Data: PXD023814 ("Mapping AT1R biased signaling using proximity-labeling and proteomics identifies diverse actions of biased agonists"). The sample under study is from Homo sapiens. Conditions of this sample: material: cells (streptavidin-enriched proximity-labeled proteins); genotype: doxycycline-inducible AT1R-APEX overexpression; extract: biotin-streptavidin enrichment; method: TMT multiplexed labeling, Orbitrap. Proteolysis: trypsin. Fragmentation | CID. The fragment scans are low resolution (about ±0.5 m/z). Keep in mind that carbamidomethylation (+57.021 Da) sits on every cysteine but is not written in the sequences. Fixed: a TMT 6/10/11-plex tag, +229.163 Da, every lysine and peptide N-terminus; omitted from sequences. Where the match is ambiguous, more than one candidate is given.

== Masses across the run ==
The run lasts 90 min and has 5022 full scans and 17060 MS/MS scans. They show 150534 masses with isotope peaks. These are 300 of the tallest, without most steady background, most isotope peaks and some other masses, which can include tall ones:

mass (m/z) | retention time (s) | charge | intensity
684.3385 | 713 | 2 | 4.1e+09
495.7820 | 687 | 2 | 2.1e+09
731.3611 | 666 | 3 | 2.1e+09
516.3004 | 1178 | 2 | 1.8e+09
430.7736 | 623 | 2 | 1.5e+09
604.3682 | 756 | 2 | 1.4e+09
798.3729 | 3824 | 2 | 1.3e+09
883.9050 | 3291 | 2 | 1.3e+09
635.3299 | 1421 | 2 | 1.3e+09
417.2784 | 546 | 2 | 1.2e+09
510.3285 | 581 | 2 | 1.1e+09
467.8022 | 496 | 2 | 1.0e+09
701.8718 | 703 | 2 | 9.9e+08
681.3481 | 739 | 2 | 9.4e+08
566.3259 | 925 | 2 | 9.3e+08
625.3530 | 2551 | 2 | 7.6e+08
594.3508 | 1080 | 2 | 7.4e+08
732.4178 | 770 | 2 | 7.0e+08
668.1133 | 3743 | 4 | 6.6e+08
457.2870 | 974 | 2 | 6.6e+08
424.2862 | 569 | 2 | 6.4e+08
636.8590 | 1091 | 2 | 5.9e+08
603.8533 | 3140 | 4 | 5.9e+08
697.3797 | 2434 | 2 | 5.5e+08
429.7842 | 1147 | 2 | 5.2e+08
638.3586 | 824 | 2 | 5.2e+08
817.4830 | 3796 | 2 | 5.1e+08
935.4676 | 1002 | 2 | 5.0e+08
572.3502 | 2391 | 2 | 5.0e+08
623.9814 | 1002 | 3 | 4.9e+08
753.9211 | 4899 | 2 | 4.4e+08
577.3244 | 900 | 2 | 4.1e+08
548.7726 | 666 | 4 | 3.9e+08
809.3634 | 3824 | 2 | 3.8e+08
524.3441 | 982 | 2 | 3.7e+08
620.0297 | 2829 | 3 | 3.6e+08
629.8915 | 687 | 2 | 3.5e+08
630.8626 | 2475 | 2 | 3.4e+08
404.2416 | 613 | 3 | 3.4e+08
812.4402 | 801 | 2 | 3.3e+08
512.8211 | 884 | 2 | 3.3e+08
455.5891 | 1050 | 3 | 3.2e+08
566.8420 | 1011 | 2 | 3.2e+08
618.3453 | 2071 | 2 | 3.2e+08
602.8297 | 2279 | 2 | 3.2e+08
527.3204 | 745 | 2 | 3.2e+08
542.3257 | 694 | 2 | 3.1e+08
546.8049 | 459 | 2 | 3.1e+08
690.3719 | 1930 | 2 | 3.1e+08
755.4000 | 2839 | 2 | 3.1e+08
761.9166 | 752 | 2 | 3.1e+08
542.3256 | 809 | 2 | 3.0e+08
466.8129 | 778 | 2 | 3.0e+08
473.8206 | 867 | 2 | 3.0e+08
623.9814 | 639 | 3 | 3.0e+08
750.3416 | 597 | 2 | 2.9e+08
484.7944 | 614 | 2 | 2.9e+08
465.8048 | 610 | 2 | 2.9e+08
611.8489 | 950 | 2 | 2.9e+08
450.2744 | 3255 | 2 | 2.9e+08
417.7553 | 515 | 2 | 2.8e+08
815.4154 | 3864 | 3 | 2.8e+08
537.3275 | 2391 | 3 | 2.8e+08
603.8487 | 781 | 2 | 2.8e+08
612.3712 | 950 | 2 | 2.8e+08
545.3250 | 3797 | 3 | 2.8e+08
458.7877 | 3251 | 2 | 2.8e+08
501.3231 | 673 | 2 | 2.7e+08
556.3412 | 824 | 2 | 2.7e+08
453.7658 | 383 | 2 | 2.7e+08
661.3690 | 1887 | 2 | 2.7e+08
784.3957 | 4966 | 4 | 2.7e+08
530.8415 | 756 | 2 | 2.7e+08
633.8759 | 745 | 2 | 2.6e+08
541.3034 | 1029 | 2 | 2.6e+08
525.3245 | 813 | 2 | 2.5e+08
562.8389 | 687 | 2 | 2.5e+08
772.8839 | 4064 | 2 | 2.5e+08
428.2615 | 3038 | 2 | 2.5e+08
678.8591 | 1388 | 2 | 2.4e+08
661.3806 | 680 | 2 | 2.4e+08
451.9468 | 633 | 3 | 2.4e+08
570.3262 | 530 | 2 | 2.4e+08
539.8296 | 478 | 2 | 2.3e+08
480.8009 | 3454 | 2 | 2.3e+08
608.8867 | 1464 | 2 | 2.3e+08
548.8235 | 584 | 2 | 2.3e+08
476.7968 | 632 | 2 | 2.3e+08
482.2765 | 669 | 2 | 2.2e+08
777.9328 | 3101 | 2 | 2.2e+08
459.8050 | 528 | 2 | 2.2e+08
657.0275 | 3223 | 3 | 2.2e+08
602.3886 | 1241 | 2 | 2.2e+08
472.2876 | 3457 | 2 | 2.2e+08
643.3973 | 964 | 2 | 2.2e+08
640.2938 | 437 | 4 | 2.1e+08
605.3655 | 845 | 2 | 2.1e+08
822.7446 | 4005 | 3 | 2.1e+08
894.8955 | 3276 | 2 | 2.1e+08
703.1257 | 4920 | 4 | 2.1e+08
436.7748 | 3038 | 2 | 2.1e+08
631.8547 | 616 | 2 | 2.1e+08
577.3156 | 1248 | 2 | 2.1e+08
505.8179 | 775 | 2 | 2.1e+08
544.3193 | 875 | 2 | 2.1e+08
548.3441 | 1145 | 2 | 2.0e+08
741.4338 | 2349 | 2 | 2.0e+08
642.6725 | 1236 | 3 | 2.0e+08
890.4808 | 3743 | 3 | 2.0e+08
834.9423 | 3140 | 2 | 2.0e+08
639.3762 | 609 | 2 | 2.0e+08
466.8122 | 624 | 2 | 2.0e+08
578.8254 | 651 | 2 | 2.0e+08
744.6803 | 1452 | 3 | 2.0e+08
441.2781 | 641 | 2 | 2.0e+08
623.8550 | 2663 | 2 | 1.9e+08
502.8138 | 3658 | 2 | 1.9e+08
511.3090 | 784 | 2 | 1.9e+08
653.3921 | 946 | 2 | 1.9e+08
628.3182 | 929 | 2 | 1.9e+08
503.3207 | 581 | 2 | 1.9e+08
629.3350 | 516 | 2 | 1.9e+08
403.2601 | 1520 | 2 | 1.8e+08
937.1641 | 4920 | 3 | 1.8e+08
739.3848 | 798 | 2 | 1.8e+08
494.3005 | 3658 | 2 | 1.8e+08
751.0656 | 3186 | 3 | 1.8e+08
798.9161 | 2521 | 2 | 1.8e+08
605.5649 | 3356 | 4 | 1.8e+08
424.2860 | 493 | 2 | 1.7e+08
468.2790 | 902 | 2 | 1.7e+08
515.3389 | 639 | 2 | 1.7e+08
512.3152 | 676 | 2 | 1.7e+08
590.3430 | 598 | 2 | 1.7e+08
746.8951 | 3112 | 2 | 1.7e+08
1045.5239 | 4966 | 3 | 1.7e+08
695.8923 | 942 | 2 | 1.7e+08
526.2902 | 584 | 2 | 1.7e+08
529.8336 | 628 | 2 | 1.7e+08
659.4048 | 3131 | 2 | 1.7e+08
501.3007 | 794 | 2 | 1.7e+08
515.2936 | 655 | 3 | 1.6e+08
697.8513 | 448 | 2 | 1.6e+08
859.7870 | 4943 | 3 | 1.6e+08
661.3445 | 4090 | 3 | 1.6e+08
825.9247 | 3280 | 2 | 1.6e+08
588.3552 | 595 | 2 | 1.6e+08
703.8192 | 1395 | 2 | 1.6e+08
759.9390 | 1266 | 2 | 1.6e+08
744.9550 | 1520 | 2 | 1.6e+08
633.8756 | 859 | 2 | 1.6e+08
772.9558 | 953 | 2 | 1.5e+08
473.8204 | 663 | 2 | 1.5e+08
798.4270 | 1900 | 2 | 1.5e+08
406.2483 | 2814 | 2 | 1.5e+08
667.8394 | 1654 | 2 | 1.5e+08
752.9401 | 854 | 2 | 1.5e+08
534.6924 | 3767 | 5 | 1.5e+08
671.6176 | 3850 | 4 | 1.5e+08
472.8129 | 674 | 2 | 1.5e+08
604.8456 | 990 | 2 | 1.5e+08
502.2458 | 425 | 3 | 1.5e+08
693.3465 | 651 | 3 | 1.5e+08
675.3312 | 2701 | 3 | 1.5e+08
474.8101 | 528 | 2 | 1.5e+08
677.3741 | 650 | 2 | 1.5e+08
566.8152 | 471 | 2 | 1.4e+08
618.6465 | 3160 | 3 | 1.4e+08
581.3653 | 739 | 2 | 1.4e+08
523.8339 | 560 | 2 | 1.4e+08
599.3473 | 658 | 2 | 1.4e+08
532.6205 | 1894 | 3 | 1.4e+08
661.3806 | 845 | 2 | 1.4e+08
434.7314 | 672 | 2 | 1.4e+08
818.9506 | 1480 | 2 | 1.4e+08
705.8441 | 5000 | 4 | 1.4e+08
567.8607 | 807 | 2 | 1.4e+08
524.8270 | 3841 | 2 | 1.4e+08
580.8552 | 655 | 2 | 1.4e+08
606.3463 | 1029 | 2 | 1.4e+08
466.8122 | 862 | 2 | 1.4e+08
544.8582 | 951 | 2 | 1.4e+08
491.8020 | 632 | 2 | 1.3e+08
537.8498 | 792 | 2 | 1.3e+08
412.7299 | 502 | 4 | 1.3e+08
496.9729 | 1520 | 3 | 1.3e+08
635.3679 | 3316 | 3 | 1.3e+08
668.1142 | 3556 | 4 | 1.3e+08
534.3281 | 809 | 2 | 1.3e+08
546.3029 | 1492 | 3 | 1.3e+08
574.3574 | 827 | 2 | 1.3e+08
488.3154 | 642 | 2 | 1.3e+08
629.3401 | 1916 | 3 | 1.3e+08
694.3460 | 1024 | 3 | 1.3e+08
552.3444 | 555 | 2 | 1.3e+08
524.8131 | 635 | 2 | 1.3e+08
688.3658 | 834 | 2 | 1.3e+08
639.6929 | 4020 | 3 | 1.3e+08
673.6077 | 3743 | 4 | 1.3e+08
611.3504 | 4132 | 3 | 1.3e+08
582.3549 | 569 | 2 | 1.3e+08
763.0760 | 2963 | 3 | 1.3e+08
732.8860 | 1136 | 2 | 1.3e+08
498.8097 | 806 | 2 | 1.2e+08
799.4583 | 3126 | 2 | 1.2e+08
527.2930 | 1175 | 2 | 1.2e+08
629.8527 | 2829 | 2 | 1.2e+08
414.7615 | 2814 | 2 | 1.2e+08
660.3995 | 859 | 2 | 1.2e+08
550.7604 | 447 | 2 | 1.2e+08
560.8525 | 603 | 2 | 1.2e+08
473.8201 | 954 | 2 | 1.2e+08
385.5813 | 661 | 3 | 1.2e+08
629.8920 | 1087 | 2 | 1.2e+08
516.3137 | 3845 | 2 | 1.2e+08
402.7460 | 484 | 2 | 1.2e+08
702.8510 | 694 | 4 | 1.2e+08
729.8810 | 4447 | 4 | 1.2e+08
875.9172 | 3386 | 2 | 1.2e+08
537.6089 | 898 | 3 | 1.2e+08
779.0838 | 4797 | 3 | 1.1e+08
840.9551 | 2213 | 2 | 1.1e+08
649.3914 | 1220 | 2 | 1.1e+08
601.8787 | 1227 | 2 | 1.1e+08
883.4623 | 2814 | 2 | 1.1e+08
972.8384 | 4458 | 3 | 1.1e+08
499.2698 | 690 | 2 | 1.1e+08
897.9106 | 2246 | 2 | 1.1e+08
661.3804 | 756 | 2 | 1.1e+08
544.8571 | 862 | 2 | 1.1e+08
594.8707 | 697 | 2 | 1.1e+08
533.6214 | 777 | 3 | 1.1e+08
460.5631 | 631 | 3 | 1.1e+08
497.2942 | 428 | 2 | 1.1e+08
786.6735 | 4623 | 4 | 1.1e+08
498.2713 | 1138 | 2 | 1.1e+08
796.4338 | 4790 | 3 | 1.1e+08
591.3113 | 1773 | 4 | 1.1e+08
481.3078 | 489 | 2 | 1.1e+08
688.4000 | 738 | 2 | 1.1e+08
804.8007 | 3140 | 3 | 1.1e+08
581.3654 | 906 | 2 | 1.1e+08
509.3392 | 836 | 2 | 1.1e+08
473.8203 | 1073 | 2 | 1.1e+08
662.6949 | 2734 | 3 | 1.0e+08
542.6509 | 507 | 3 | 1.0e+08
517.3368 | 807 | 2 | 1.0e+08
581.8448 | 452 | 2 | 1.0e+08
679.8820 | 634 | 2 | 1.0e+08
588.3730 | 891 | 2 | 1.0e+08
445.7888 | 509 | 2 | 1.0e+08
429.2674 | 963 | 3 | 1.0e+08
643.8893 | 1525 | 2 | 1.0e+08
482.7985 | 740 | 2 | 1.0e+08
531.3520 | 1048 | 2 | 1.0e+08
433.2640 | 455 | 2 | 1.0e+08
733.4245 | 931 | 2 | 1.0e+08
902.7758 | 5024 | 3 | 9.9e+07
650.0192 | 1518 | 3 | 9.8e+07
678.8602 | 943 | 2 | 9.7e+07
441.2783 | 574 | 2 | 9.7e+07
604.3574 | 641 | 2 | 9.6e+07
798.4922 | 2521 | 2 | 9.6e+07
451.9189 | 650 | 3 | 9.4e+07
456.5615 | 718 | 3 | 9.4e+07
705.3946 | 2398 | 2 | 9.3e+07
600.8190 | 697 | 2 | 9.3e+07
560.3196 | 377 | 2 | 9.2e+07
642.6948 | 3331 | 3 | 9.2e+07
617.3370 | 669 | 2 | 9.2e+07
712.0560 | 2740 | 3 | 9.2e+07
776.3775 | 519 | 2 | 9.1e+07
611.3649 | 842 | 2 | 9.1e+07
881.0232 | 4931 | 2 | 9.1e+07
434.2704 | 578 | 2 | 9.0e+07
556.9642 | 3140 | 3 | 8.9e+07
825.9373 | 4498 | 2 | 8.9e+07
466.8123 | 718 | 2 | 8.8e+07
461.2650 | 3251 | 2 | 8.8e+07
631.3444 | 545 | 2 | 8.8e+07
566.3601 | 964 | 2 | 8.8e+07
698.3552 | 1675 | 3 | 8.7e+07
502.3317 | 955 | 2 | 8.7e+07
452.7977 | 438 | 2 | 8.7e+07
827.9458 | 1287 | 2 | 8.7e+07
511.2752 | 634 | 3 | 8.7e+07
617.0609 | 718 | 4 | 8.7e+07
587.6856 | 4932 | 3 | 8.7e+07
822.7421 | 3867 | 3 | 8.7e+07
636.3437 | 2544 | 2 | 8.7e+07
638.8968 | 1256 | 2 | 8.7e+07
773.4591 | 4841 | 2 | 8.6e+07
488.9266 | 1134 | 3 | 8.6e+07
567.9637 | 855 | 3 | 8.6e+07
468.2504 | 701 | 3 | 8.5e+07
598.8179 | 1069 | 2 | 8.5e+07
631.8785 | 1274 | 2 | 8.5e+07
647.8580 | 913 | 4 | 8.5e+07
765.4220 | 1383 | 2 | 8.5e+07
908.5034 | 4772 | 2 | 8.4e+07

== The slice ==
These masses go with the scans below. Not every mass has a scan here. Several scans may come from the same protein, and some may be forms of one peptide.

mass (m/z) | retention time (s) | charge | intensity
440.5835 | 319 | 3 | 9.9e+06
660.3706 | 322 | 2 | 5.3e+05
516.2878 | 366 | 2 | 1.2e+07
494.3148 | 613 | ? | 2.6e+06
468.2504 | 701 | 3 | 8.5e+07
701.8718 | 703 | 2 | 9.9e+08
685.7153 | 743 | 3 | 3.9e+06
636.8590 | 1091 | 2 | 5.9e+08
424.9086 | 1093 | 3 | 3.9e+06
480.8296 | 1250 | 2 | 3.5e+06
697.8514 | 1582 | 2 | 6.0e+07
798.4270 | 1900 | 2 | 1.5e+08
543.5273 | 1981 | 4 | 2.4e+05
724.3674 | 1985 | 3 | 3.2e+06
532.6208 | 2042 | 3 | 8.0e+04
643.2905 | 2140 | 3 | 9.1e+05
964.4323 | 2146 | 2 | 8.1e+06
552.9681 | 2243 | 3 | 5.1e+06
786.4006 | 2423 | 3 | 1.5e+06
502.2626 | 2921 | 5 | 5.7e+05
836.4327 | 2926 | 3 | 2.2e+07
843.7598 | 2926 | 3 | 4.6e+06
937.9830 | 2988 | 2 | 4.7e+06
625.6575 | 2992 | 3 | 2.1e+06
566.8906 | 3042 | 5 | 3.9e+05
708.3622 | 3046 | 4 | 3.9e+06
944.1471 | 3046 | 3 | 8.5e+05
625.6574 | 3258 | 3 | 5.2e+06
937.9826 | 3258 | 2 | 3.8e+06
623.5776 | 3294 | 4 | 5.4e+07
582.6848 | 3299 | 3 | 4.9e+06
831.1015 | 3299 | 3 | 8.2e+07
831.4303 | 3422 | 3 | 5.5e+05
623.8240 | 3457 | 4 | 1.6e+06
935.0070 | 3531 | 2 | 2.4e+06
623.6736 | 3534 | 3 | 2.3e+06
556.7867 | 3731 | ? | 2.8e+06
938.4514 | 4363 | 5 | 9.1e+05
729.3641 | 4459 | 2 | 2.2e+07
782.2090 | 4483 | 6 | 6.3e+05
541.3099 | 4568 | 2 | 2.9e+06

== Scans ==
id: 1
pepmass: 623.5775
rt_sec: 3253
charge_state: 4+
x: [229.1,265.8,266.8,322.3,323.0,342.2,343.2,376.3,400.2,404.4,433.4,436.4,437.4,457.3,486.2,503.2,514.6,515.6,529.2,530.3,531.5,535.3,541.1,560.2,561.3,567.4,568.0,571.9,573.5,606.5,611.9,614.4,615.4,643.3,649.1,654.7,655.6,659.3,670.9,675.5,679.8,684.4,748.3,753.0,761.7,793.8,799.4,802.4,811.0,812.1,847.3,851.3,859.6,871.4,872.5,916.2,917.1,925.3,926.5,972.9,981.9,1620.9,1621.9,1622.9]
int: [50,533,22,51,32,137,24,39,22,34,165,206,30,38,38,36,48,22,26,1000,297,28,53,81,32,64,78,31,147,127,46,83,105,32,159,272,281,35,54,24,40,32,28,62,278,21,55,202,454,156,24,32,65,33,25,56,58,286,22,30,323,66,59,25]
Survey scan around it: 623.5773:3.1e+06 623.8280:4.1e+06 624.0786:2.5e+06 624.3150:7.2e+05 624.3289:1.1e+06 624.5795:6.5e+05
Interpretation: SSPLGQNDNSEYVPMLPGK (99%)
Assigned peaks:
433.4,y2
530.3,y3
265.8,y3 2+
322.3,y4 2+
871.4,y6
436.4,y6 2+
567.4,y8 2+
675.5,y10 2+
404.4,b2
614.4,b4
799.4,b6
571.9,b9 2+
615.4,b10 2+
679.8,b11 2+
761.7,b12 2+
1620.9,b13
811.0,b13 2+
859.6,b14 2+
925.3,b15 2+
981.9,b16 2+
606.5,b10-H2O 2+
670.9,b11-H2O 2+
1621.9,b13 13C

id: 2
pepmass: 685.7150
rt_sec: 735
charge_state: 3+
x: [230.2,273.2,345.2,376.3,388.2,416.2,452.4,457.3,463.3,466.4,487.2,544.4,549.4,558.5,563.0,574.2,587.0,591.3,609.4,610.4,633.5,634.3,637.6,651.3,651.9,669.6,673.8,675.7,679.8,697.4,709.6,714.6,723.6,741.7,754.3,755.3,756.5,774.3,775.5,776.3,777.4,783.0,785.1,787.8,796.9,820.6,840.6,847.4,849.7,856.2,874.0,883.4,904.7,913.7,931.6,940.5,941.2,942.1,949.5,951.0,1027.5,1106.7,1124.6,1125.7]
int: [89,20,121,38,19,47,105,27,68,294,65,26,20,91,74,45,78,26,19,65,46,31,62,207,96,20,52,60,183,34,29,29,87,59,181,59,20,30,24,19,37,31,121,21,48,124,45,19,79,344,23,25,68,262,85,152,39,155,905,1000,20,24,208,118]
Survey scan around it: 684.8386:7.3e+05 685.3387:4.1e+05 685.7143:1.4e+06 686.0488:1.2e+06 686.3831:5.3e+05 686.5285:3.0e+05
Interpretation: DAASKPSGEGSFSK (99%)
Assigned peaks:
376.3,y1
463.3,y2
610.4,y3
697.4,y4
754.3,y5
883.4,y6
940.5,y7
1027.5,y8
1124.6,y9
563.0,y9 2+
785.1,y11 2+
820.6,y12 2+
856.2,y13 2+
345.2,b1
416.2,b2
487.2,b3
574.2,b4
931.6,b5
466.4,b5 2+
558.5,b7 2+
587.0,b8 2+
651.3,b9 2+
723.6,b11 2+
796.9,b12 2+
840.6,b13 2+
388.2,a2
755.3,y5 13C
1125.7,y9 13C

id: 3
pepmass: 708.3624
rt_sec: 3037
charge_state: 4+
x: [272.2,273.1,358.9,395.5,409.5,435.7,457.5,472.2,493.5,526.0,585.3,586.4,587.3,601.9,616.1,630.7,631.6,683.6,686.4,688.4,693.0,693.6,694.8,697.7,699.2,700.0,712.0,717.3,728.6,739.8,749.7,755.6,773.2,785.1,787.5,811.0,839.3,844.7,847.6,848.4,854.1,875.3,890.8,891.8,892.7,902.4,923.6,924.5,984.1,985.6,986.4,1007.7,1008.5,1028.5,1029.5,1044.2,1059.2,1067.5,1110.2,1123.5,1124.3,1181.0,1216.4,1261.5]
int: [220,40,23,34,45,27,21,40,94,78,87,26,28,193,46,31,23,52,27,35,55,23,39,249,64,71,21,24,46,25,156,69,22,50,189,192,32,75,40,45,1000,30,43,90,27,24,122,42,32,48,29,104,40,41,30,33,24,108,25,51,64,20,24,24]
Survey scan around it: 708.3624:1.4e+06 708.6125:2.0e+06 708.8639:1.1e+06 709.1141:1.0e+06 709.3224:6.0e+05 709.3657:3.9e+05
Interpretation: RESNTPAPSTQGLPDSWGIIAEPR, carrying a sodium ion in place of a proton (+21.982 Da) at an undetermined site (90%)
Assigned peaks:
272.2,y2
472.2,y4
755.6,y7
1028.5,y9
923.6,y17 2+
1007.7,y19 2+
985.6,b7
493.5,b7 2+
728.6,b12 2+
785.1,b13 2+
854.1,b22 3+
1029.5,y9 13C

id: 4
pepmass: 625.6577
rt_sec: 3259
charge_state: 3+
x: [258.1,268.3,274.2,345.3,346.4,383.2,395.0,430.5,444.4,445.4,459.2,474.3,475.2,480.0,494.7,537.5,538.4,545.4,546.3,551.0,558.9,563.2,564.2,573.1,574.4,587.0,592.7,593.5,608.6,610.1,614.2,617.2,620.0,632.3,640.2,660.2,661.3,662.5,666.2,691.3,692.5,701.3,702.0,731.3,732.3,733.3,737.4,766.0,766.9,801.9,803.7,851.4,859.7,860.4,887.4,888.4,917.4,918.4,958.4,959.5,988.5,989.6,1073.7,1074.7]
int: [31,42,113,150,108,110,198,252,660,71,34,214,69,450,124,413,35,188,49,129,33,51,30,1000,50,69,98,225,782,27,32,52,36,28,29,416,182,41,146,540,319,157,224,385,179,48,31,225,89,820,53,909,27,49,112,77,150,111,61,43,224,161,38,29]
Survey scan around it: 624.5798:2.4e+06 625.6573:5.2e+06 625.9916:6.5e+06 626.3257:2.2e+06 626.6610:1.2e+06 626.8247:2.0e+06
Interpretation: WFQPVAN[+0.9840]AADAEAVR (99%)
Assigned peaks:
274.2,y2
345.3,y3
474.3,y4
545.4,y5
660.2,y6
731.3,y7
917.4,y9
459.2,y9 2+
988.5,y10
494.7,y10 2+
592.7,y12 2+
563.2,b2
691.3,b3
887.4,b5
958.4,b6
1073.7,b7
537.5,b7 2+
573.1,b8 2+
608.6,b9 2+
666.2,b10 2+
701.3,b11 2+
766.0,b12 2+
475.2,y4 13C
546.3,y5 13C
661.3,y6 13C
732.3,y7 13C
888.4,b5 13C
918.4,y9 13C
959.5,b6 13C
989.6,y10 13C
1074.7,b7 13C

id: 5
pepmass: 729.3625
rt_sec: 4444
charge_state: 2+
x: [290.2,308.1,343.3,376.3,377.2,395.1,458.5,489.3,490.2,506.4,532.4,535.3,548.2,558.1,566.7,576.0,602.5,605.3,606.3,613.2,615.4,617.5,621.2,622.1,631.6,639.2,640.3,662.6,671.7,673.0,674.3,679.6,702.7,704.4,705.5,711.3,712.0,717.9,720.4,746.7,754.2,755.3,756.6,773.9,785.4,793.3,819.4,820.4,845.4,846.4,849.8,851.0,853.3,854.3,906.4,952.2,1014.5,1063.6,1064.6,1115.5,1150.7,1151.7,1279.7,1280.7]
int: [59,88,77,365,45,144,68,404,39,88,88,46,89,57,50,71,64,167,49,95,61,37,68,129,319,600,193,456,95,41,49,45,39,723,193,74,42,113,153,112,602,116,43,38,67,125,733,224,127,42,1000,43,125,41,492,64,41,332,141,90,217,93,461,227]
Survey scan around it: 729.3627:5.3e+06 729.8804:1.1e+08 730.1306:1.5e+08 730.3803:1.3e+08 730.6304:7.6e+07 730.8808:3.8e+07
Interpretation: IYVVDPFSEC (99%)
Assigned peaks:
308.1,y2
395.1,y3
639.2,y5
754.2,y6
853.3,y7
1115.5,y9
343.3,b1
506.4,b2
605.3,b3
704.4,b4
819.4,b5
1063.6,b7
1150.7,b8
1279.7,b9
621.2,y5-H2O
720.4,prec-H2O 2+
606.3,b3 13C
640.3,y5 13C
705.5,b4 13C
755.3,y6 13C
820.4,b5 13C
854.3,y7 13C
1064.6,b7 13C
1151.7,b8 13C
1280.7,b9 13C

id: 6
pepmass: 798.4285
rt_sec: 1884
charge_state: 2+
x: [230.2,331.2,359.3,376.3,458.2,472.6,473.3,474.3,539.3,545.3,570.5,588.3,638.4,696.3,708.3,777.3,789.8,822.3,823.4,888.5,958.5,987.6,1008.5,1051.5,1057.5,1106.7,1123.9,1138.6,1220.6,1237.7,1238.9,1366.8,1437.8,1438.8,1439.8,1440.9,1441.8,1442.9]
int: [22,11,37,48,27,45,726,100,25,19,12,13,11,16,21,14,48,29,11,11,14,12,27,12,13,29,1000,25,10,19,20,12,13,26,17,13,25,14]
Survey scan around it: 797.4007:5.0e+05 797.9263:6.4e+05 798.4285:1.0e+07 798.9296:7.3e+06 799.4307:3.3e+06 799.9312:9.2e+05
Interpretation: EVSYNWDPK (99%)
Assigned peaks:
376.3,y1
473.3,y2
588.3,y3
1138.6,y7
458.2,b2
708.3,b4
822.3,b5
1008.5,b6
1123.9,b7
1106.7,b7-NH3
474.3,y2 13C
823.4,b5 13C

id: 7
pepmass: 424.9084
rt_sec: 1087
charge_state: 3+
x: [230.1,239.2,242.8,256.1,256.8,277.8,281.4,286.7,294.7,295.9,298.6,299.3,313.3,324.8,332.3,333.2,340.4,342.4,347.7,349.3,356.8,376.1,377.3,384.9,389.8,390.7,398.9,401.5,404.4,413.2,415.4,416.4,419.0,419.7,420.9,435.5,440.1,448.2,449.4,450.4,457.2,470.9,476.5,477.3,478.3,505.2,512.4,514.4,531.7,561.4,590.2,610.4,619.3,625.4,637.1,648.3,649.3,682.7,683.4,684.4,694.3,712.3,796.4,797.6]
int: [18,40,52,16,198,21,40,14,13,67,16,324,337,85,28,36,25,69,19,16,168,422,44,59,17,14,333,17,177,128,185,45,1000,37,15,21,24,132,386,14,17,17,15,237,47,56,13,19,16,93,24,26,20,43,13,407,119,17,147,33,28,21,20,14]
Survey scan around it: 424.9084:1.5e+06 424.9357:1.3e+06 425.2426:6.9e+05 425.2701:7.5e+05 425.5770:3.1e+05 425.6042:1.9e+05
Interpretation: ANPLSLDSAR (99%)
Assigned peaks:
333.2,y3
448.2,y4
561.4,y5
281.4,y5 2+
648.3,y6
324.8,y6 2+
415.4,b2
256.8,b3 2+
625.4,b4
313.3,b4 2+
712.3,b5
356.8,b5 2+
413.2,b6 2+
404.4,b6-H2O 2+
419.0,prec-H2O 3+
416.4,b2 13C
649.3,y6 13C

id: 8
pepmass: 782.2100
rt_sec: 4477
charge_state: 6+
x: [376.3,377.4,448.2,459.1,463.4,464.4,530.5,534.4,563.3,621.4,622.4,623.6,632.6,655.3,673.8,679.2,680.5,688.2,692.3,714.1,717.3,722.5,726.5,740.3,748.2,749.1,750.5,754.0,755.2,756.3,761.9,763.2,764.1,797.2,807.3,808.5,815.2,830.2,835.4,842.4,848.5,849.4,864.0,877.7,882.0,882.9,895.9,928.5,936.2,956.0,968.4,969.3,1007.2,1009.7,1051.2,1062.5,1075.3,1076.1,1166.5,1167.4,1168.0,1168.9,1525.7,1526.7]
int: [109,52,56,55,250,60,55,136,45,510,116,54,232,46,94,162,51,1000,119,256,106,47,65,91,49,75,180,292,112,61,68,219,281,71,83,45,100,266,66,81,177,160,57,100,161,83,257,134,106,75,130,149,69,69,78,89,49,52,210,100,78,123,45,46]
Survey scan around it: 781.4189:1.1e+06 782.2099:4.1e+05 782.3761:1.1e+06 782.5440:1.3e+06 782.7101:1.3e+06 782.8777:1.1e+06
Interpretation: AFDEDEDDPYVPMRPGVATPLVSSSDYMPM[+15.9949]APQNVSASK (70%); or AFDEDEDDPYVPMRPGVATPLVSSSDYM[+15.9949]PMAPQNVSASK (15%)
The site of the modification is ambiguous.
Assigned peaks under the best match:
376.3,y1
463.4,y2
534.4,y3
621.4,y4
530.5,y8 2+
688.2,y11 2+
936.2,y15 2+
448.2,b2
563.3,b3
692.3,b4
807.3,b5
1166.5,b8
1525.7,b11
1168.0,b19 2+
464.4,y2 13C
622.4,y4 13C
808.5,b5 13C
1167.4,b8 13C
1526.7,b11 13C

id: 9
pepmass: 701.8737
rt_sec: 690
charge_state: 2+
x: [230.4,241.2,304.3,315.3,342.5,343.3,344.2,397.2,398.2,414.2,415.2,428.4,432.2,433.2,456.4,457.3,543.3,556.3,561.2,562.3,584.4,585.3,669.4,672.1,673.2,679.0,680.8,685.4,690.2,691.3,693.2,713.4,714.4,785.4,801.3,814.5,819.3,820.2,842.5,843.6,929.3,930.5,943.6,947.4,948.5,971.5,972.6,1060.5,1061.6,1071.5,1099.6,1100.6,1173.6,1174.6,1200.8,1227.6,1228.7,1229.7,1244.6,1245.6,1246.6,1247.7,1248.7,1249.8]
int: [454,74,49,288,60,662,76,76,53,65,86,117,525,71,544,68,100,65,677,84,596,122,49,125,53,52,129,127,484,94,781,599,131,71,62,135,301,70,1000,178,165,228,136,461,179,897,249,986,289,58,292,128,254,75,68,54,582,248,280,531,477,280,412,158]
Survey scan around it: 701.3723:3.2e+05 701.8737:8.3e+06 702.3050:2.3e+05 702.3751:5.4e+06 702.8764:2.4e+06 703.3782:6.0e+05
Interpretation: LLQEEEQER (99%)
Assigned peaks:
304.3,y2
432.2,y3
561.2,y4
690.2,y5
819.3,y6
947.4,y7
1060.5,y8
343.3,b1
456.4,b2
584.4,b3
713.4,b4
842.5,b5
971.5,b6
1099.6,b7
1228.7,b8
414.2,y3-H2O
415.2,y3-NH3
543.3,y4-H2O
801.3,y6-H2O
929.3,y7-H2O
315.3,a1
428.4,a2
556.3,a3
685.4,a4
693.2,prec-H2O 2+
433.2,y3 13C
457.3,b2 13C
562.3,y4 13C
585.3,b3 13C
691.3,y5 13C
714.4,b4 13C
820.2,y6 13C
843.6,b5 13C
948.5,y7 13C
972.6,b6 13C
1061.6,y8 13C
1100.6,b7 13C
1229.7,b8 13C

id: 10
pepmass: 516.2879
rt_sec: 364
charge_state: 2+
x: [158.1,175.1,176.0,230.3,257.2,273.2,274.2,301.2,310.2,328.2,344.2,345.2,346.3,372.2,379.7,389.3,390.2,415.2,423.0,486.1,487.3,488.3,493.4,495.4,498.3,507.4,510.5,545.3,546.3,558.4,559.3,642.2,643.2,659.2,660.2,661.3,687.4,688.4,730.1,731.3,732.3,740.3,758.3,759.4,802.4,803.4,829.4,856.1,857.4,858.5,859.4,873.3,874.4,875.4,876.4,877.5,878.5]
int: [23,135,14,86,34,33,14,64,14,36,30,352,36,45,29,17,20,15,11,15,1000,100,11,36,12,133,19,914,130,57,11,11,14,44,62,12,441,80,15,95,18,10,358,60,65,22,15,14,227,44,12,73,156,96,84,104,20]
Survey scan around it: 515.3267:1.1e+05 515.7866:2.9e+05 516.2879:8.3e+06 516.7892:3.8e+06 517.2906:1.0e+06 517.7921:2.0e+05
Against scan 4, the neutral mass is about 843.39 Da lighter. Shared peaks include scan 4's y3, y5, y6 and y7.
Interpretation: AADAEAVR (99%)
Assigned peaks:
175.1,y1
345.2,y3
545.3,y5
660.2,y6
731.3,y7
301.2,b1
372.2,b2
487.3,b3
558.4,b4
687.4,b5
758.3,b6
857.4,b7
158.1,y1-NH3
257.2,y2-NH3
328.2,y3-NH3
273.2,a1
344.2,a2
507.4,prec-H2O 2+
488.3,b3 13C
546.3,y5 13C
559.3,b4 13C
661.3,y6 13C
688.4,b5 13C
732.3,y7 13C
759.4,b6 13C
858.5,b7 13C

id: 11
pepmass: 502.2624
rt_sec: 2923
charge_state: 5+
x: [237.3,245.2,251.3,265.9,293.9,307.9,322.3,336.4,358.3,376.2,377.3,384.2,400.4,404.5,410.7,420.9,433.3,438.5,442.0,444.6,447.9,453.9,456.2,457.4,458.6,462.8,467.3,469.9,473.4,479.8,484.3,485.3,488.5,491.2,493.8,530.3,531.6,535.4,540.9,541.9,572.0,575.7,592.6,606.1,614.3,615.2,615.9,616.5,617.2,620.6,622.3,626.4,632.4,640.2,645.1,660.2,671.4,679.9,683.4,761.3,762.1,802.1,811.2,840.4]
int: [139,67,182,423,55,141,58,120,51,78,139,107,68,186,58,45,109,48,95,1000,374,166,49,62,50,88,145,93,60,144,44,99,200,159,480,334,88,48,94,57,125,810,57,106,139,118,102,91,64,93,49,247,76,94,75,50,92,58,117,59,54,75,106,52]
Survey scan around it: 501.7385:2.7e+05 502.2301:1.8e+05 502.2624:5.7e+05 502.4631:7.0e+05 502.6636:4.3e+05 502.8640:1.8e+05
Against scan 1, the neutral mass is about 15.99 Da heavier. The peaks in common include scan 1's b4, b9 2+, b11 2+, b13 2+, y2, y3 and y3 2+. Moved by the same mass, divided by the ion's charge: that scan's y6 2+ to 444.6, y8 2+ to 575.7, y10 2+ to 683.4.
Interpretation: SSPLGQNDNSEYVPM[+15.9949]LPGK (99%)
Assigned peaks:
433.3,y2
530.3,y3
265.9,y3 2+
444.6,y6 2+
493.8,y7 2+
575.7,y8 2+
640.2,y9 2+
683.4,y10 2+
614.3,b4
671.4,b5
572.0,b9 2+
679.9,b11 2+
811.2,b13 2+
358.3,y1-H2O
626.4,y4-NH3
473.4,a3

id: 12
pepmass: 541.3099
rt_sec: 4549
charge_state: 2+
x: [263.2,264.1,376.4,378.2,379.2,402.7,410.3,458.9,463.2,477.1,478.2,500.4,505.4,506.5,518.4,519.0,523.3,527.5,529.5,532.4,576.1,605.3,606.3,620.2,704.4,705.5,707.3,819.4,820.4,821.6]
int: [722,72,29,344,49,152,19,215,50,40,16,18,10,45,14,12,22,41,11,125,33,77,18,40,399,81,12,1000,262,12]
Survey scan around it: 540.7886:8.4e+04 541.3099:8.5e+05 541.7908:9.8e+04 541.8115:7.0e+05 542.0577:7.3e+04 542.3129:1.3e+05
Compared with scan 5, this peptide measures about 376.11 Da lighter. Shared peaks include scan 5's b2, b3, b4 and b5. Moved by the same mass: scan 5's y5 to 263.2 (y2 here), y6 to 378.2 (y3 here), y7 to 477.1 (y4 here).
Interpretation: IYVVDPF (95%)
Assigned peaks:
263.2,y2
378.2,y3
477.1,y4
576.1,y5
506.5,b2
605.3,b3
704.4,b4
819.4,b5
532.4,prec-H2O 2+
379.2,y3 13C
606.3,b3 13C
705.5,b4 13C
820.4,b5 13C

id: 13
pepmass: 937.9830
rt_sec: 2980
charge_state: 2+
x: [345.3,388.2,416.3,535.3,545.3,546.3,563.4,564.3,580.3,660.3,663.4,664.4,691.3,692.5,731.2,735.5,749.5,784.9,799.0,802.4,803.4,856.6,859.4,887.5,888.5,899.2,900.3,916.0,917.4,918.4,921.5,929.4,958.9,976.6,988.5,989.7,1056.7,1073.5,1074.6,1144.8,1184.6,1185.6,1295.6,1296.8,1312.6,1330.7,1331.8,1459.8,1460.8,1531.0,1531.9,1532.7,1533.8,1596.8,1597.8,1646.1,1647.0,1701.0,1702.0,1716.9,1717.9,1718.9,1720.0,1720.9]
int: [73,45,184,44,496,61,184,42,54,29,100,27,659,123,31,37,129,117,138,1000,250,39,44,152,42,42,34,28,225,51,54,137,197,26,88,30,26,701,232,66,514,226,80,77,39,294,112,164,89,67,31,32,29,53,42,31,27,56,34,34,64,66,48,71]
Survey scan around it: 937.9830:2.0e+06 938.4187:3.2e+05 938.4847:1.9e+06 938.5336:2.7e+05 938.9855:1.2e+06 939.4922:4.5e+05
Same neutral mass as scan 4, in a different charge state, but 5 min earlier. Recurring here: scan 4's b5, b7, y3, y5, y6, y7, y9 and y10.
Interpretation: WFQPVAN[+0.9840]AADAEAVR (99%)
Assigned peaks:
345.3,y3
545.3,y5
660.3,y6
731.2,y7
802.4,y8
917.4,y9
988.5,y10
1184.6,y12
1459.8,y14
416.3,b1
563.4,b2
691.3,b3
887.5,b5
1073.5,b7
1330.7,b10
1295.6,y13-NH3
388.2,a1
535.3,a2
663.4,a3
859.4,a5
564.3,b2 13C
692.5,b3 13C
803.4,y8 13C
888.5,b5 13C
918.4,y9 13C
1074.6,b7 13C
1185.6,y12 13C
1331.8,b10 13C
1460.8,y14 13C

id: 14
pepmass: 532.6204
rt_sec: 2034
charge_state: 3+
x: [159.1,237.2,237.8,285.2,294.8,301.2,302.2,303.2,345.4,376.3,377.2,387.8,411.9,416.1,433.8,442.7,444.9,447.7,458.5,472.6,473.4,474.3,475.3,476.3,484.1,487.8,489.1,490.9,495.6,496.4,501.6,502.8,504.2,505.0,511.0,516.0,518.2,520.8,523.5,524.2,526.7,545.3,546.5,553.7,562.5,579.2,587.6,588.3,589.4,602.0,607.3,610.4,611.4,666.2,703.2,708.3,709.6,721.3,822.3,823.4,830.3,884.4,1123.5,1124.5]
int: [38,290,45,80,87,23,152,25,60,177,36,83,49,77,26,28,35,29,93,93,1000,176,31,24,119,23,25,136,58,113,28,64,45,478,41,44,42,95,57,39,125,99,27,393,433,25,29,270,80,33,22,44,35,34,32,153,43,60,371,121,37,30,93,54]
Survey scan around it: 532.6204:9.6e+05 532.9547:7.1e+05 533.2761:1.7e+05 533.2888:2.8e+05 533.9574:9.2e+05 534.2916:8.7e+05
Same neutral mass as scan 6, at another charge, but 2 min later. Recurring here: that scan's b4, b5, b7, y1, y2 and y3.
Interpretation: EVSYNWDPK (99%)
Assigned peaks:
376.3,y1
473.4,y2
237.2,y2 2+
588.3,y3
294.8,y3 2+
387.8,y4 2+
444.9,y5 2+
545.3,b3
708.3,b4
822.3,b5
411.9,b5 2+
505.0,b6 2+
1123.5,b7
562.5,b7 2+
553.7,b7-H2O 2+
159.1,immonium W
377.2,y1 13C
474.3,y2 13C
546.5,b3 13C
589.4,y3 13C
823.4,b5 13C
1124.5,b7 13C

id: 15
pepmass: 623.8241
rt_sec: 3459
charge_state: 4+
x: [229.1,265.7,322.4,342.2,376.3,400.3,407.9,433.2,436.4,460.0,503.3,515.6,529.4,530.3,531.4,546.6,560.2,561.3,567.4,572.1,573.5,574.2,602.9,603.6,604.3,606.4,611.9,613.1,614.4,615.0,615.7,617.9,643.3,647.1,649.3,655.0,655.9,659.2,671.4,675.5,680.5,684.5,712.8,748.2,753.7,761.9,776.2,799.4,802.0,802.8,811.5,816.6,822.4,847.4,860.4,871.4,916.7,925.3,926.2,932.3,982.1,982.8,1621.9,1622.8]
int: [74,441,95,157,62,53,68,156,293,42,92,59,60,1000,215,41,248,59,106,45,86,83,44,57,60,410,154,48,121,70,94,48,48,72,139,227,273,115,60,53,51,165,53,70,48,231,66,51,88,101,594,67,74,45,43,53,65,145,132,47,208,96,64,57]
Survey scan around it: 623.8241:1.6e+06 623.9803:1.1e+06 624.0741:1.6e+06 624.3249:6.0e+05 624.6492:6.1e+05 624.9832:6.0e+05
Relative to scan 1, this peptide measures about 0.99 Da heavier. Shared peaks include that scan's y2, y3, y3 2+, y4 2+, y6, y6 2+, y8 2+ and y10 2+.
Interpretation: SSPLGQN[+0.9840]DNSEYVPMLPGK (60%); or SSPLGQNDN[+0.9840]SEYVPMLPGK (35%)
The site of the modification is ambiguous.
Assigned peaks under the best match:
433.2,y2
530.3,y3
265.7,y3 2+
322.4,y4 2+
871.4,y6
436.4,y6 2+
567.4,y8 2+
675.5,y10 2+
847.4,y13 2+
614.4,b4
671.4,b5
799.4,b6
615.7,b10 2+
680.5,b11 2+
761.9,b12 2+
1621.9,b13
811.5,b13 2+
925.3,b15 2+
982.1,b16 2+
802.8,b13-H2O 2+ or b13-NH3 2+
531.4,y3 13C
1622.8,b13 13C

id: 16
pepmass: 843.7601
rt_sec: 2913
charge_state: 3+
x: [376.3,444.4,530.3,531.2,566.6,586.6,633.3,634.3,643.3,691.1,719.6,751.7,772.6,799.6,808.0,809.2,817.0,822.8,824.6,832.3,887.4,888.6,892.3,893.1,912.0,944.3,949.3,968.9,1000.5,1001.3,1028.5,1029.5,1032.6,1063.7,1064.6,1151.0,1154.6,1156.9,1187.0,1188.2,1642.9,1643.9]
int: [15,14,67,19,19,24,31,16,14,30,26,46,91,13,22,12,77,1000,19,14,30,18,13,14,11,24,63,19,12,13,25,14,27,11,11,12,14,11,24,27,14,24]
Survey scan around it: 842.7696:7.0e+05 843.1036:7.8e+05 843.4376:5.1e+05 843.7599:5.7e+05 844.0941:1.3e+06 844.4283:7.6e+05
Interpretation: SSPLGQNDNSEYVPM[+15.9949]LPGK plus a sodium ion in place of a proton (+21.982 Da), site not determined (40%)
Assigned peaks:
530.3,y3
887.4,y6
751.7,y11 2+
1028.5,b8
691.1,b11 2+
772.6,b12 2+
944.3,b15 2+
949.3,y15-H2O 2+
531.2,y3 13C
1029.5,b8 13C

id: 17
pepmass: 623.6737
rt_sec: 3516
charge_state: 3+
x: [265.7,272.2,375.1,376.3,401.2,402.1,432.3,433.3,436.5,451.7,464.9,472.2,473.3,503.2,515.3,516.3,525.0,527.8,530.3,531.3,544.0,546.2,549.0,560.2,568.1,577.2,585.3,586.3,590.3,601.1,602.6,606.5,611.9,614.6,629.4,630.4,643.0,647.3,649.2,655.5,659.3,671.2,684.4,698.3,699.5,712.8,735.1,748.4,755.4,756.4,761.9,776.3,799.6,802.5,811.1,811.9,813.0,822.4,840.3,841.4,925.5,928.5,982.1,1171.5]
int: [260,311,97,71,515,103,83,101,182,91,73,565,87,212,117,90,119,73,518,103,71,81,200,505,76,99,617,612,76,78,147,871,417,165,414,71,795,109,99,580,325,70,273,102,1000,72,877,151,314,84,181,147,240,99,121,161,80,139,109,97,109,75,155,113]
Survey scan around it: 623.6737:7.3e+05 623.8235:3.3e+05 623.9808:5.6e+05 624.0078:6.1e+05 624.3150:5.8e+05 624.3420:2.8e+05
Compared with scan 3, this peptide measures about 961.42 Da lighter. Recurring here: scan 3's y2, y4 and y7.
Interpretation: TQGLPDSWGIIAEPR (99%)
Assigned peaks:
272.2,y2
401.2,y3
472.2,y4
585.3,y5
698.3,y6
755.4,y7
629.4,b4
928.5,b7
464.9,b7 2+
1171.5,b9
643.0,b10 2+
699.5,b11 2+
735.1,b12 2+
799.6,b13 2+
549.0,b8-H2O 2+
402.1,y3 13C
473.3,y4 13C
630.4,b4 13C
756.4,y7 13C

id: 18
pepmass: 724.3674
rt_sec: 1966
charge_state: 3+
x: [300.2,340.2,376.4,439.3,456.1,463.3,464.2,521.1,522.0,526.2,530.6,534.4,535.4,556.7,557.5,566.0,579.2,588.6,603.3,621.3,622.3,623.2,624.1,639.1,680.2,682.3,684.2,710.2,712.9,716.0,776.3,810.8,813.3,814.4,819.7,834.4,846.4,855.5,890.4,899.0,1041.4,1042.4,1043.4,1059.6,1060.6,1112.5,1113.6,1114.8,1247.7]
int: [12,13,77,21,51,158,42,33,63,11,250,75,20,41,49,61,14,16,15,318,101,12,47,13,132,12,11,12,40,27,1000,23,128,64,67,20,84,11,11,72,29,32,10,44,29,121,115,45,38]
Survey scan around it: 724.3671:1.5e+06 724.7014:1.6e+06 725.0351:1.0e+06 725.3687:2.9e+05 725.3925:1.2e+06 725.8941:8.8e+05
Interpretation: SSDYMPMAPQNVSASK (99%)
Assigned peaks:
376.4,y1
463.3,y2
534.4,y3
621.3,y4
834.4,y6
1059.6,y8
530.6,y8 2+
566.0,y9 2+
680.2,y11 2+
682.3,b4
813.3,b5
1041.4,b7
1112.5,b8
776.3,b12 2+
846.4,b14-H2O 2+ or b14-NH3 2+
464.2,y2 13C
535.4,y3 13C
622.3,y4 13C
814.4,b5 13C
1060.6,y8 13C

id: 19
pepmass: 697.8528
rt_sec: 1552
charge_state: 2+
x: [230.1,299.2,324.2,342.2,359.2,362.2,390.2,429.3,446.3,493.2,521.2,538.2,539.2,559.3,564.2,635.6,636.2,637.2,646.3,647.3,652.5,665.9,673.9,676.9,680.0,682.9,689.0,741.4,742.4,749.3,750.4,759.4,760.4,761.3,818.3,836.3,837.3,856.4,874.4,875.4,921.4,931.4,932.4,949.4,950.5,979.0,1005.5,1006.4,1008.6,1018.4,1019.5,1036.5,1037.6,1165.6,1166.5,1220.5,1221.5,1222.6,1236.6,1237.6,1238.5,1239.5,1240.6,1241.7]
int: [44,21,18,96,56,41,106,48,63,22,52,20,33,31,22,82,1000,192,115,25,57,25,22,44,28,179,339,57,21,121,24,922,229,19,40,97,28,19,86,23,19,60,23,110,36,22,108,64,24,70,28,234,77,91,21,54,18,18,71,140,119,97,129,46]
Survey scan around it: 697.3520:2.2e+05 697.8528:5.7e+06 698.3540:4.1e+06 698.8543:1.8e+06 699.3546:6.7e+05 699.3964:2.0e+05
Interpretation: CMDISLSPSR (99%)
Assigned peaks:
359.2,y3
446.3,y4
559.3,y5
646.3,y6
759.4,y7
874.4,y8
1005.5,y9
390.2,b1
521.2,b2
636.2,b3
749.3,b4
836.3,b5
949.4,b6
1036.5,b7
1220.5,b9
342.2,y3-NH3
741.4,y7-H2O
856.4,y8-H2O
818.3,b5-H2O
931.4,b6-H2O
1018.4,b7-H2O
362.2,a1
493.2,a2
689.0,prec-H2O 2+
637.2,b3 13C
647.3,y6 13C
750.4,b4 13C
760.4,y7 13C
837.3,b5 13C
875.4,y8 13C
950.5,b6 13C
1006.4,y9 13C
1019.5,b7-H2O 13C
1037.6,b7 13C
1221.5,b9 13C

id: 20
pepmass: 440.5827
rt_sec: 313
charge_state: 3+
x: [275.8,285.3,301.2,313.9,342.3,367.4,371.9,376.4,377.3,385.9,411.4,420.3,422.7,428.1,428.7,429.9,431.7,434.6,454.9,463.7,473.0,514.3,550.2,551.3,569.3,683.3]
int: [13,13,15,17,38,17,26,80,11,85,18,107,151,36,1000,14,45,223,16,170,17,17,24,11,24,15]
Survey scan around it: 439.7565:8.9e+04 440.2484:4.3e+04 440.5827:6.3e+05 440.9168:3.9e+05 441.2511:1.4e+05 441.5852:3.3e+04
Interpretation: NPQGGSSSK (99%)
Assigned peaks:
550.2,y3
569.3,b3
342.3,b5 2+
385.9,b6 2+
428.7,b7 2+
420.3,b7-H2O 2+
463.7,b8-H2O 2+
434.6,prec-H2O 3+
551.3,y3 13C

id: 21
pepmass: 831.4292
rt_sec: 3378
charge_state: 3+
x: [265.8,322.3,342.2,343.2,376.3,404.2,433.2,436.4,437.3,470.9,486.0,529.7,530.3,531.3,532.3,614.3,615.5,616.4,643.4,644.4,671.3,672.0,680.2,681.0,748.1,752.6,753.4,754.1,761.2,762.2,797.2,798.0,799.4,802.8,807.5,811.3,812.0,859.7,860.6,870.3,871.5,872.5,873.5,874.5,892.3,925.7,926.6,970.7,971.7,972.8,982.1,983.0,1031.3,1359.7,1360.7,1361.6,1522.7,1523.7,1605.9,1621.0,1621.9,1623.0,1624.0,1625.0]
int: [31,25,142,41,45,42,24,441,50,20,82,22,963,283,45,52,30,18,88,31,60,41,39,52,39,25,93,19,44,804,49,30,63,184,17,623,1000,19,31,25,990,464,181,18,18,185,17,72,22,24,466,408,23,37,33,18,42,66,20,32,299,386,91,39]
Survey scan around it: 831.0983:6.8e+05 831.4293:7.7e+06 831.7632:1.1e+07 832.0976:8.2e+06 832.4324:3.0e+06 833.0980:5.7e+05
Relative to scan 1, the neutral mass is about 0.98 Da heavier. Shared peaks include scan 1's b15 2+, b16 2+, y2, y3, y3 2+, y4 2+, y6 and y6 2+.
Interpretation: SSPLGQNDN[+0.9840]SEYVPMLPGK (50%); or SSPLGQN[+0.9840]DNSEYVPMLPGK (45%)
The site of the modification is ambiguous.
Assigned peaks under the best match:
376.3,y1
433.2,y2
530.3,y3
265.8,y3 2+
643.4,y4
322.3,y4 2+
871.5,y6
436.4,y6 2+
486.0,y7 2+
404.2,b2
614.3,b4
799.4,b6
1359.7,b11
680.2,b11 2+
1522.7,b12
762.2,b12 2+
1621.9,b13
811.3,b13 2+
925.7,b15 2+
982.1,b16 2+
972.8,b16-H2O 2+
802.8,b13-H2O 2+ or b13-NH3 2+
531.3,y3 13C
644.4,y4 13C
872.5,y6 13C
1360.7,b11 13C

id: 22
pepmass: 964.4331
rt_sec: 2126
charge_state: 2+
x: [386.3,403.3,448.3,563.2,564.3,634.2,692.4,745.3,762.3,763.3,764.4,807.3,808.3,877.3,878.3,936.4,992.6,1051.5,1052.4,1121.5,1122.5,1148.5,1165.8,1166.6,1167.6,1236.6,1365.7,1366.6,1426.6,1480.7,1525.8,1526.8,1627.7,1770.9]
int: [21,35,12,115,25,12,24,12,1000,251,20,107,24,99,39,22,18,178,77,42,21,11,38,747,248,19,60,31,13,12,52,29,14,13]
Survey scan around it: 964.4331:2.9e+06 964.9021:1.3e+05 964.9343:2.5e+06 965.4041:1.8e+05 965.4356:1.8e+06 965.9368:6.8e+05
Interpretation: AFDEDEDDPYVPMR (99%)
Assigned peaks:
403.3,y3
762.3,y6
877.3,y7
1121.5,y9
1365.7,y11
448.3,b2
563.2,b3
692.4,b4
807.3,b5
936.4,b6
1051.5,b7
1166.6,b8
1426.6,b10
1525.8,b11
386.3,y3-NH3
1148.5,b8-H2O
564.3,b3 13C
763.3,y6 13C
808.3,b5 13C
878.3,y7 13C
1052.4,b7 13C
1122.5,y9 13C
1167.6,b8 13C
1366.6,y11 13C
1526.8,b11 13C

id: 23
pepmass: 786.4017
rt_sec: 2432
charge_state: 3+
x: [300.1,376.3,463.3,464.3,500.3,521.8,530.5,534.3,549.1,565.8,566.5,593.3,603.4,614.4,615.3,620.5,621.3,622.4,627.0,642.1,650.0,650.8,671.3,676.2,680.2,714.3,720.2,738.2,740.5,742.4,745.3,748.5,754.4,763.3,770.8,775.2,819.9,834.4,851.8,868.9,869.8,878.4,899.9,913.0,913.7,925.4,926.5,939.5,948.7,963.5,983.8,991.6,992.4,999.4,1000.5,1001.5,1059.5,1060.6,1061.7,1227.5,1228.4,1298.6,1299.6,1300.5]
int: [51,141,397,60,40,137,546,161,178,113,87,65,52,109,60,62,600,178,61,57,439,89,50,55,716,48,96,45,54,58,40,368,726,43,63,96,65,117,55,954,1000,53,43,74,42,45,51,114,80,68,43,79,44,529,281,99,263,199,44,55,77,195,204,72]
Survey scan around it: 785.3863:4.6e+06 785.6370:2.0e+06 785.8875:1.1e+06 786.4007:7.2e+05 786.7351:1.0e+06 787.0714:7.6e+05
Relative to scan 18, the neutral mass is about 186.10 Da heavier. Recurring here: scan 18's y2, y3, y4, y6, y8, y8 2+, y9 2+ and y11 2+. Moved by the same mass, divided by the ion's charge: scan 18's b5 to 999.4 (b7 here), b7 to 1227.5 (b9 here), b8 to 1298.6 (b10 here), b12 2+ to 868.9 (b14 2+ here).
Interpretation: VSSSDYMPMAPQNVSASK (99%)
Assigned peaks:
376.3,y1
463.3,y2
534.3,y3
621.3,y4
834.4,y6
1059.5,y8
530.5,y8 2+
565.8,y9 2+
680.2,y11 2+
745.3,y12 2+
999.4,b7
1227.5,b9
614.4,b9 2+
1298.6,b10
650.0,b10 2+
868.9,b14 2+
991.6,b17 2+
603.4,y4-H2O
464.3,y2 13C
622.4,y4 13C
1000.5,b7 13C
1060.6,y8 13C

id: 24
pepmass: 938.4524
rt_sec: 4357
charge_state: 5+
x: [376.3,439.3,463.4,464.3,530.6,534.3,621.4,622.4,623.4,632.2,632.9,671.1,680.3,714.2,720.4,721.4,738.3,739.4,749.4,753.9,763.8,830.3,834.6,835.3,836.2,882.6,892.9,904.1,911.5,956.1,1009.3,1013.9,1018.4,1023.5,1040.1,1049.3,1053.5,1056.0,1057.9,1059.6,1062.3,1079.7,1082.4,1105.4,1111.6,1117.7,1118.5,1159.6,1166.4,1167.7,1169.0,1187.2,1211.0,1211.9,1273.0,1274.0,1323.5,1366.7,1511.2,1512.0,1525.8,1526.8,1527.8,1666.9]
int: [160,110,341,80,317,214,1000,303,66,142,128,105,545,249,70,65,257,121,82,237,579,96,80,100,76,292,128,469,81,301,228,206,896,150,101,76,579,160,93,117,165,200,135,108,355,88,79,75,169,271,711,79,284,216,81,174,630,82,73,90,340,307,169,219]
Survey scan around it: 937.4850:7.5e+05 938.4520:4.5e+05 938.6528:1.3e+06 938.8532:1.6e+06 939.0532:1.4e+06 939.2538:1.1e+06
Compared with scan 23, this peptide measures about 2331.04 Da heavier. Shared peaks include that scan's y1, y2, y3, y4, y6, y8, y8 2+ and y11 2+.
Interpretation: AFDEDEDDPYVPMRPGVATPLVSSSDYM[+15.9949]PMAPQNVSASK (60%); or AFDEDEDDPYVPMRPGVATPLVSSSDYMPM[+15.9949]APQNVSASK (35%)
The site of the modification is ambiguous.
Assigned peaks under the best match:
376.3,y1
463.4,y2
534.3,y3
621.4,y4
720.4,y5
834.6,y6
1059.6,y8
530.6,y8 2+
680.3,y11 2+
835.3,y13 2+
1166.4,b8
1525.8,b11
1117.7,b18 2+
1273.0,b21 2+
1366.7,b23 2+
1511.2,b26 2+
1049.3,y28-H2O 3+
1082.4,b17 2+ or y29-H2O 3+
464.3,y2 13C
622.4,y4 13C
1526.8,b11 13C

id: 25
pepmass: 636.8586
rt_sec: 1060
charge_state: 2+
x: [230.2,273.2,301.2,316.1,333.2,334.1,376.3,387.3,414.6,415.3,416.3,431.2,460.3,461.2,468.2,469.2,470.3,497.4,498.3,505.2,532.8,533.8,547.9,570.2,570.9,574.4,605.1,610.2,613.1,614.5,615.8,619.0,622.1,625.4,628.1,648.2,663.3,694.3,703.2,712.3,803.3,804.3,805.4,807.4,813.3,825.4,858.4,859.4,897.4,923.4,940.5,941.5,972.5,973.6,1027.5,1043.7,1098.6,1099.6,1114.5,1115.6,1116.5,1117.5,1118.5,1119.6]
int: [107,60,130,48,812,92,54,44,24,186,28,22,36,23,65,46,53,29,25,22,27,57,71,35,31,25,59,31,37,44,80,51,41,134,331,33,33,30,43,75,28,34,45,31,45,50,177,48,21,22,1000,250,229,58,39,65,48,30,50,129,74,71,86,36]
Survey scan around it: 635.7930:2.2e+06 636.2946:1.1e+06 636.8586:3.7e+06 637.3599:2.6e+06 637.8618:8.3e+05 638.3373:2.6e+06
The same neutral mass as scan 7, at another charge and at about the same time. The peaks in common include scan 7's b2, b4, y3 and y6.
Interpretation: ANPLSLDSAR (99%)
Assigned peaks:
333.2,y3
648.2,y6
858.4,y8
972.5,y9
301.2,b1
415.3,b2
625.4,b4
825.4,b6
940.5,b7
1027.5,b8
1098.6,b9
431.2,y4-NH3
807.4,b6-H2O
923.4,b7-NH3
273.2,a1
387.3,a2
628.1,prec-H2O 2+
416.3,b2 13C
859.4,y8 13C
941.5,b7 13C
973.6,y9 13C
1099.6,b9 13C

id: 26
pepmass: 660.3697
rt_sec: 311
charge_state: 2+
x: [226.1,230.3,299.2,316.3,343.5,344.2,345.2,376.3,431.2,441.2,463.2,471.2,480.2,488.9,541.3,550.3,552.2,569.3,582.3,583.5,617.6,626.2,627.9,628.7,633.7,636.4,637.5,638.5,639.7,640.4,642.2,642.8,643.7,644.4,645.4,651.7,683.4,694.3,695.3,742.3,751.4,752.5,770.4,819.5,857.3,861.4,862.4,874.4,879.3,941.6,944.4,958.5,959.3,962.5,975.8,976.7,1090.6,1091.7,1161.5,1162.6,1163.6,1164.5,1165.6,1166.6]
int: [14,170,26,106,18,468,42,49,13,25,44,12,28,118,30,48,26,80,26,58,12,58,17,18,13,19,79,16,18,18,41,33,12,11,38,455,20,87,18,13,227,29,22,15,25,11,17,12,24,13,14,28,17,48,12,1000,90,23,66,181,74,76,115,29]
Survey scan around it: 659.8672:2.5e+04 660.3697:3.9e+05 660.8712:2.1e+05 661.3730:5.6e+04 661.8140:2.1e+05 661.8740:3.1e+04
Interpretation: NPQGGSSSK (99%)
Assigned peaks:
376.3,y1
463.2,y2
550.3,y3
637.5,y4
694.3,y5
751.4,y6
976.7,y8
488.9,y8 2+
344.2,b1
441.2,b2
569.3,b3
626.2,b4
683.4,b5
770.4,b6
857.3,b7
958.5,y8-H2O
552.2,b3-NH3
316.3,a1
541.3,a3
651.7,prec-H2O 2+
638.5,y4 13C
695.3,y5 13C

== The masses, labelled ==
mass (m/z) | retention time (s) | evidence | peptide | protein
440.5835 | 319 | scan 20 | NPQGGSSSK | IRS4
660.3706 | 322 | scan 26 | NPQGGSSSK | IRS4
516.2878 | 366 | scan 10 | AADAEAVR | IRS4
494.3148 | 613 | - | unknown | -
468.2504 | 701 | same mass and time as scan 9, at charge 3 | LLQEEEQER | IRS4
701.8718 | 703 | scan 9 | LLQEEEQER | IRS4
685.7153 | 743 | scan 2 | DAASKPSGEGSFSK | IRS4
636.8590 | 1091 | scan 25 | ANPLSLDSAR | IRS4
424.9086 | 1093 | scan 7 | ANPLSLDSAR | IRS4
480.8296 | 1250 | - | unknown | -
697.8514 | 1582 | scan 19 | CMDISLSPSR | IRS4
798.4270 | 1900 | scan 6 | EVSYNWDPK | IRS4
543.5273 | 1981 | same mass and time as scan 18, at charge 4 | SSDYMPMAPQNVSASK | IRS4
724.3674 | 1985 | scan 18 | SSDYMPMAPQNVSASK | IRS4
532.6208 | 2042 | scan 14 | EVSYNWDPK | IRS4
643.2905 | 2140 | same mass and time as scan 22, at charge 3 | AFDEDEDDPYVPMR | IRS4
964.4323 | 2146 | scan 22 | AFDEDEDDPYVPMR | IRS4
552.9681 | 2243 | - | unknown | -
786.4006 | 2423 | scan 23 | VSSSDYMPMAPQNVSASK | IRS4
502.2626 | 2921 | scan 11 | SSPLGQNDNSEYVPM[+15.9949]LPGK | IRS4
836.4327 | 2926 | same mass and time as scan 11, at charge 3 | SSPLGQNDNSEYVPM[+15.9949]LPGK | IRS4
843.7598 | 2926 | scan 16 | SSPLGQNDNSEYVPM[+15.9949]LPGK with a sodium ion in place of a proton (+21.982 Da); the site is not settled (only a guess) | IRS4, if the peptide is right
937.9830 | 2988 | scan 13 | WFQPVAN[+0.9840]AADAEAVR | IRS4
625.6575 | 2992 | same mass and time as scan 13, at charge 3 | WFQPVAN[+0.9840]AADAEAVR | IRS4
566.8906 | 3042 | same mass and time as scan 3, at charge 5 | RESNTPAPSTQGLPDSWGIIAEPR with a sodium ion in place of a proton (+21.982 Da) (unlocalised) | IRS4
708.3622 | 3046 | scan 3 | RESNTPAPSTQGLPDSWGIIAEPR with a sodium ion in place of a proton (+21.982 Da); the site is not settled | IRS4
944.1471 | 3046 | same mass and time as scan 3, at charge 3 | RESNTPAPSTQGLPDSWGIIAEPR plus a sodium ion in place of a proton (+21.982 Da), site not determined | IRS4
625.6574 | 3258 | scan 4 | WFQPVAN[+0.9840]AADAEAVR | IRS4
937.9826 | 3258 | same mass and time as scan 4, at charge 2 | WFQPVAN[+0.9840]AADAEAVR | IRS4
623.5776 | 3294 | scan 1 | SSPLGQNDNSEYVPMLPGK | IRS4
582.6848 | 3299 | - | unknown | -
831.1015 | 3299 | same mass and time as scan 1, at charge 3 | SSPLGQNDNSEYVPMLPGK | IRS4
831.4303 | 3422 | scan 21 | SSPLGQNDN[+0.9840]SEYVPMLPGK (site uncertain) | IRS4
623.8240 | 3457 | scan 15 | SSPLGQN[+0.9840]DNSEYVPMLPGK (site uncertain) | IRS4
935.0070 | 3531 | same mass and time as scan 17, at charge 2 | TQGLPDSWGIIAEPR | IRS4
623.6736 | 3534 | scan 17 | TQGLPDSWGIIAEPR | IRS4
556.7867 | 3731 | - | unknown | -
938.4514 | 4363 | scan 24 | AFDEDEDDPYVPMRPGVATPLVSSSDYM[+15.9949]PMAPQNVSASK (site uncertain) | IRS4
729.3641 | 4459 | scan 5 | IYVVDPFSEC | IRS4
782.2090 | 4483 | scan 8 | AFDEDEDDPYVPMRPGVATPLVSSSDYMPM[+15.9949]APQNVSASK (site uncertain) | IRS4
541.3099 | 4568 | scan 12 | IYVVDPF | IRS4

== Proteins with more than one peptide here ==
- Scans 1, 2, 3, 4, 5, 6, 7, 8, 9, 10, 11, 12, 13, 14, 15, 17, 18, 19, 20, 21, 22, 23, 24, 25 and 26: 17 peptides of Insulin receptor substrate 4 (IRS4, O14654). These scans cover residues 691-729, 795-803, 817-835, 844-866, 929-952, 985-994, 1045-1064, 1074-1082 and 1162-1176 of its 1257 residues. Scan 16 may belong here too.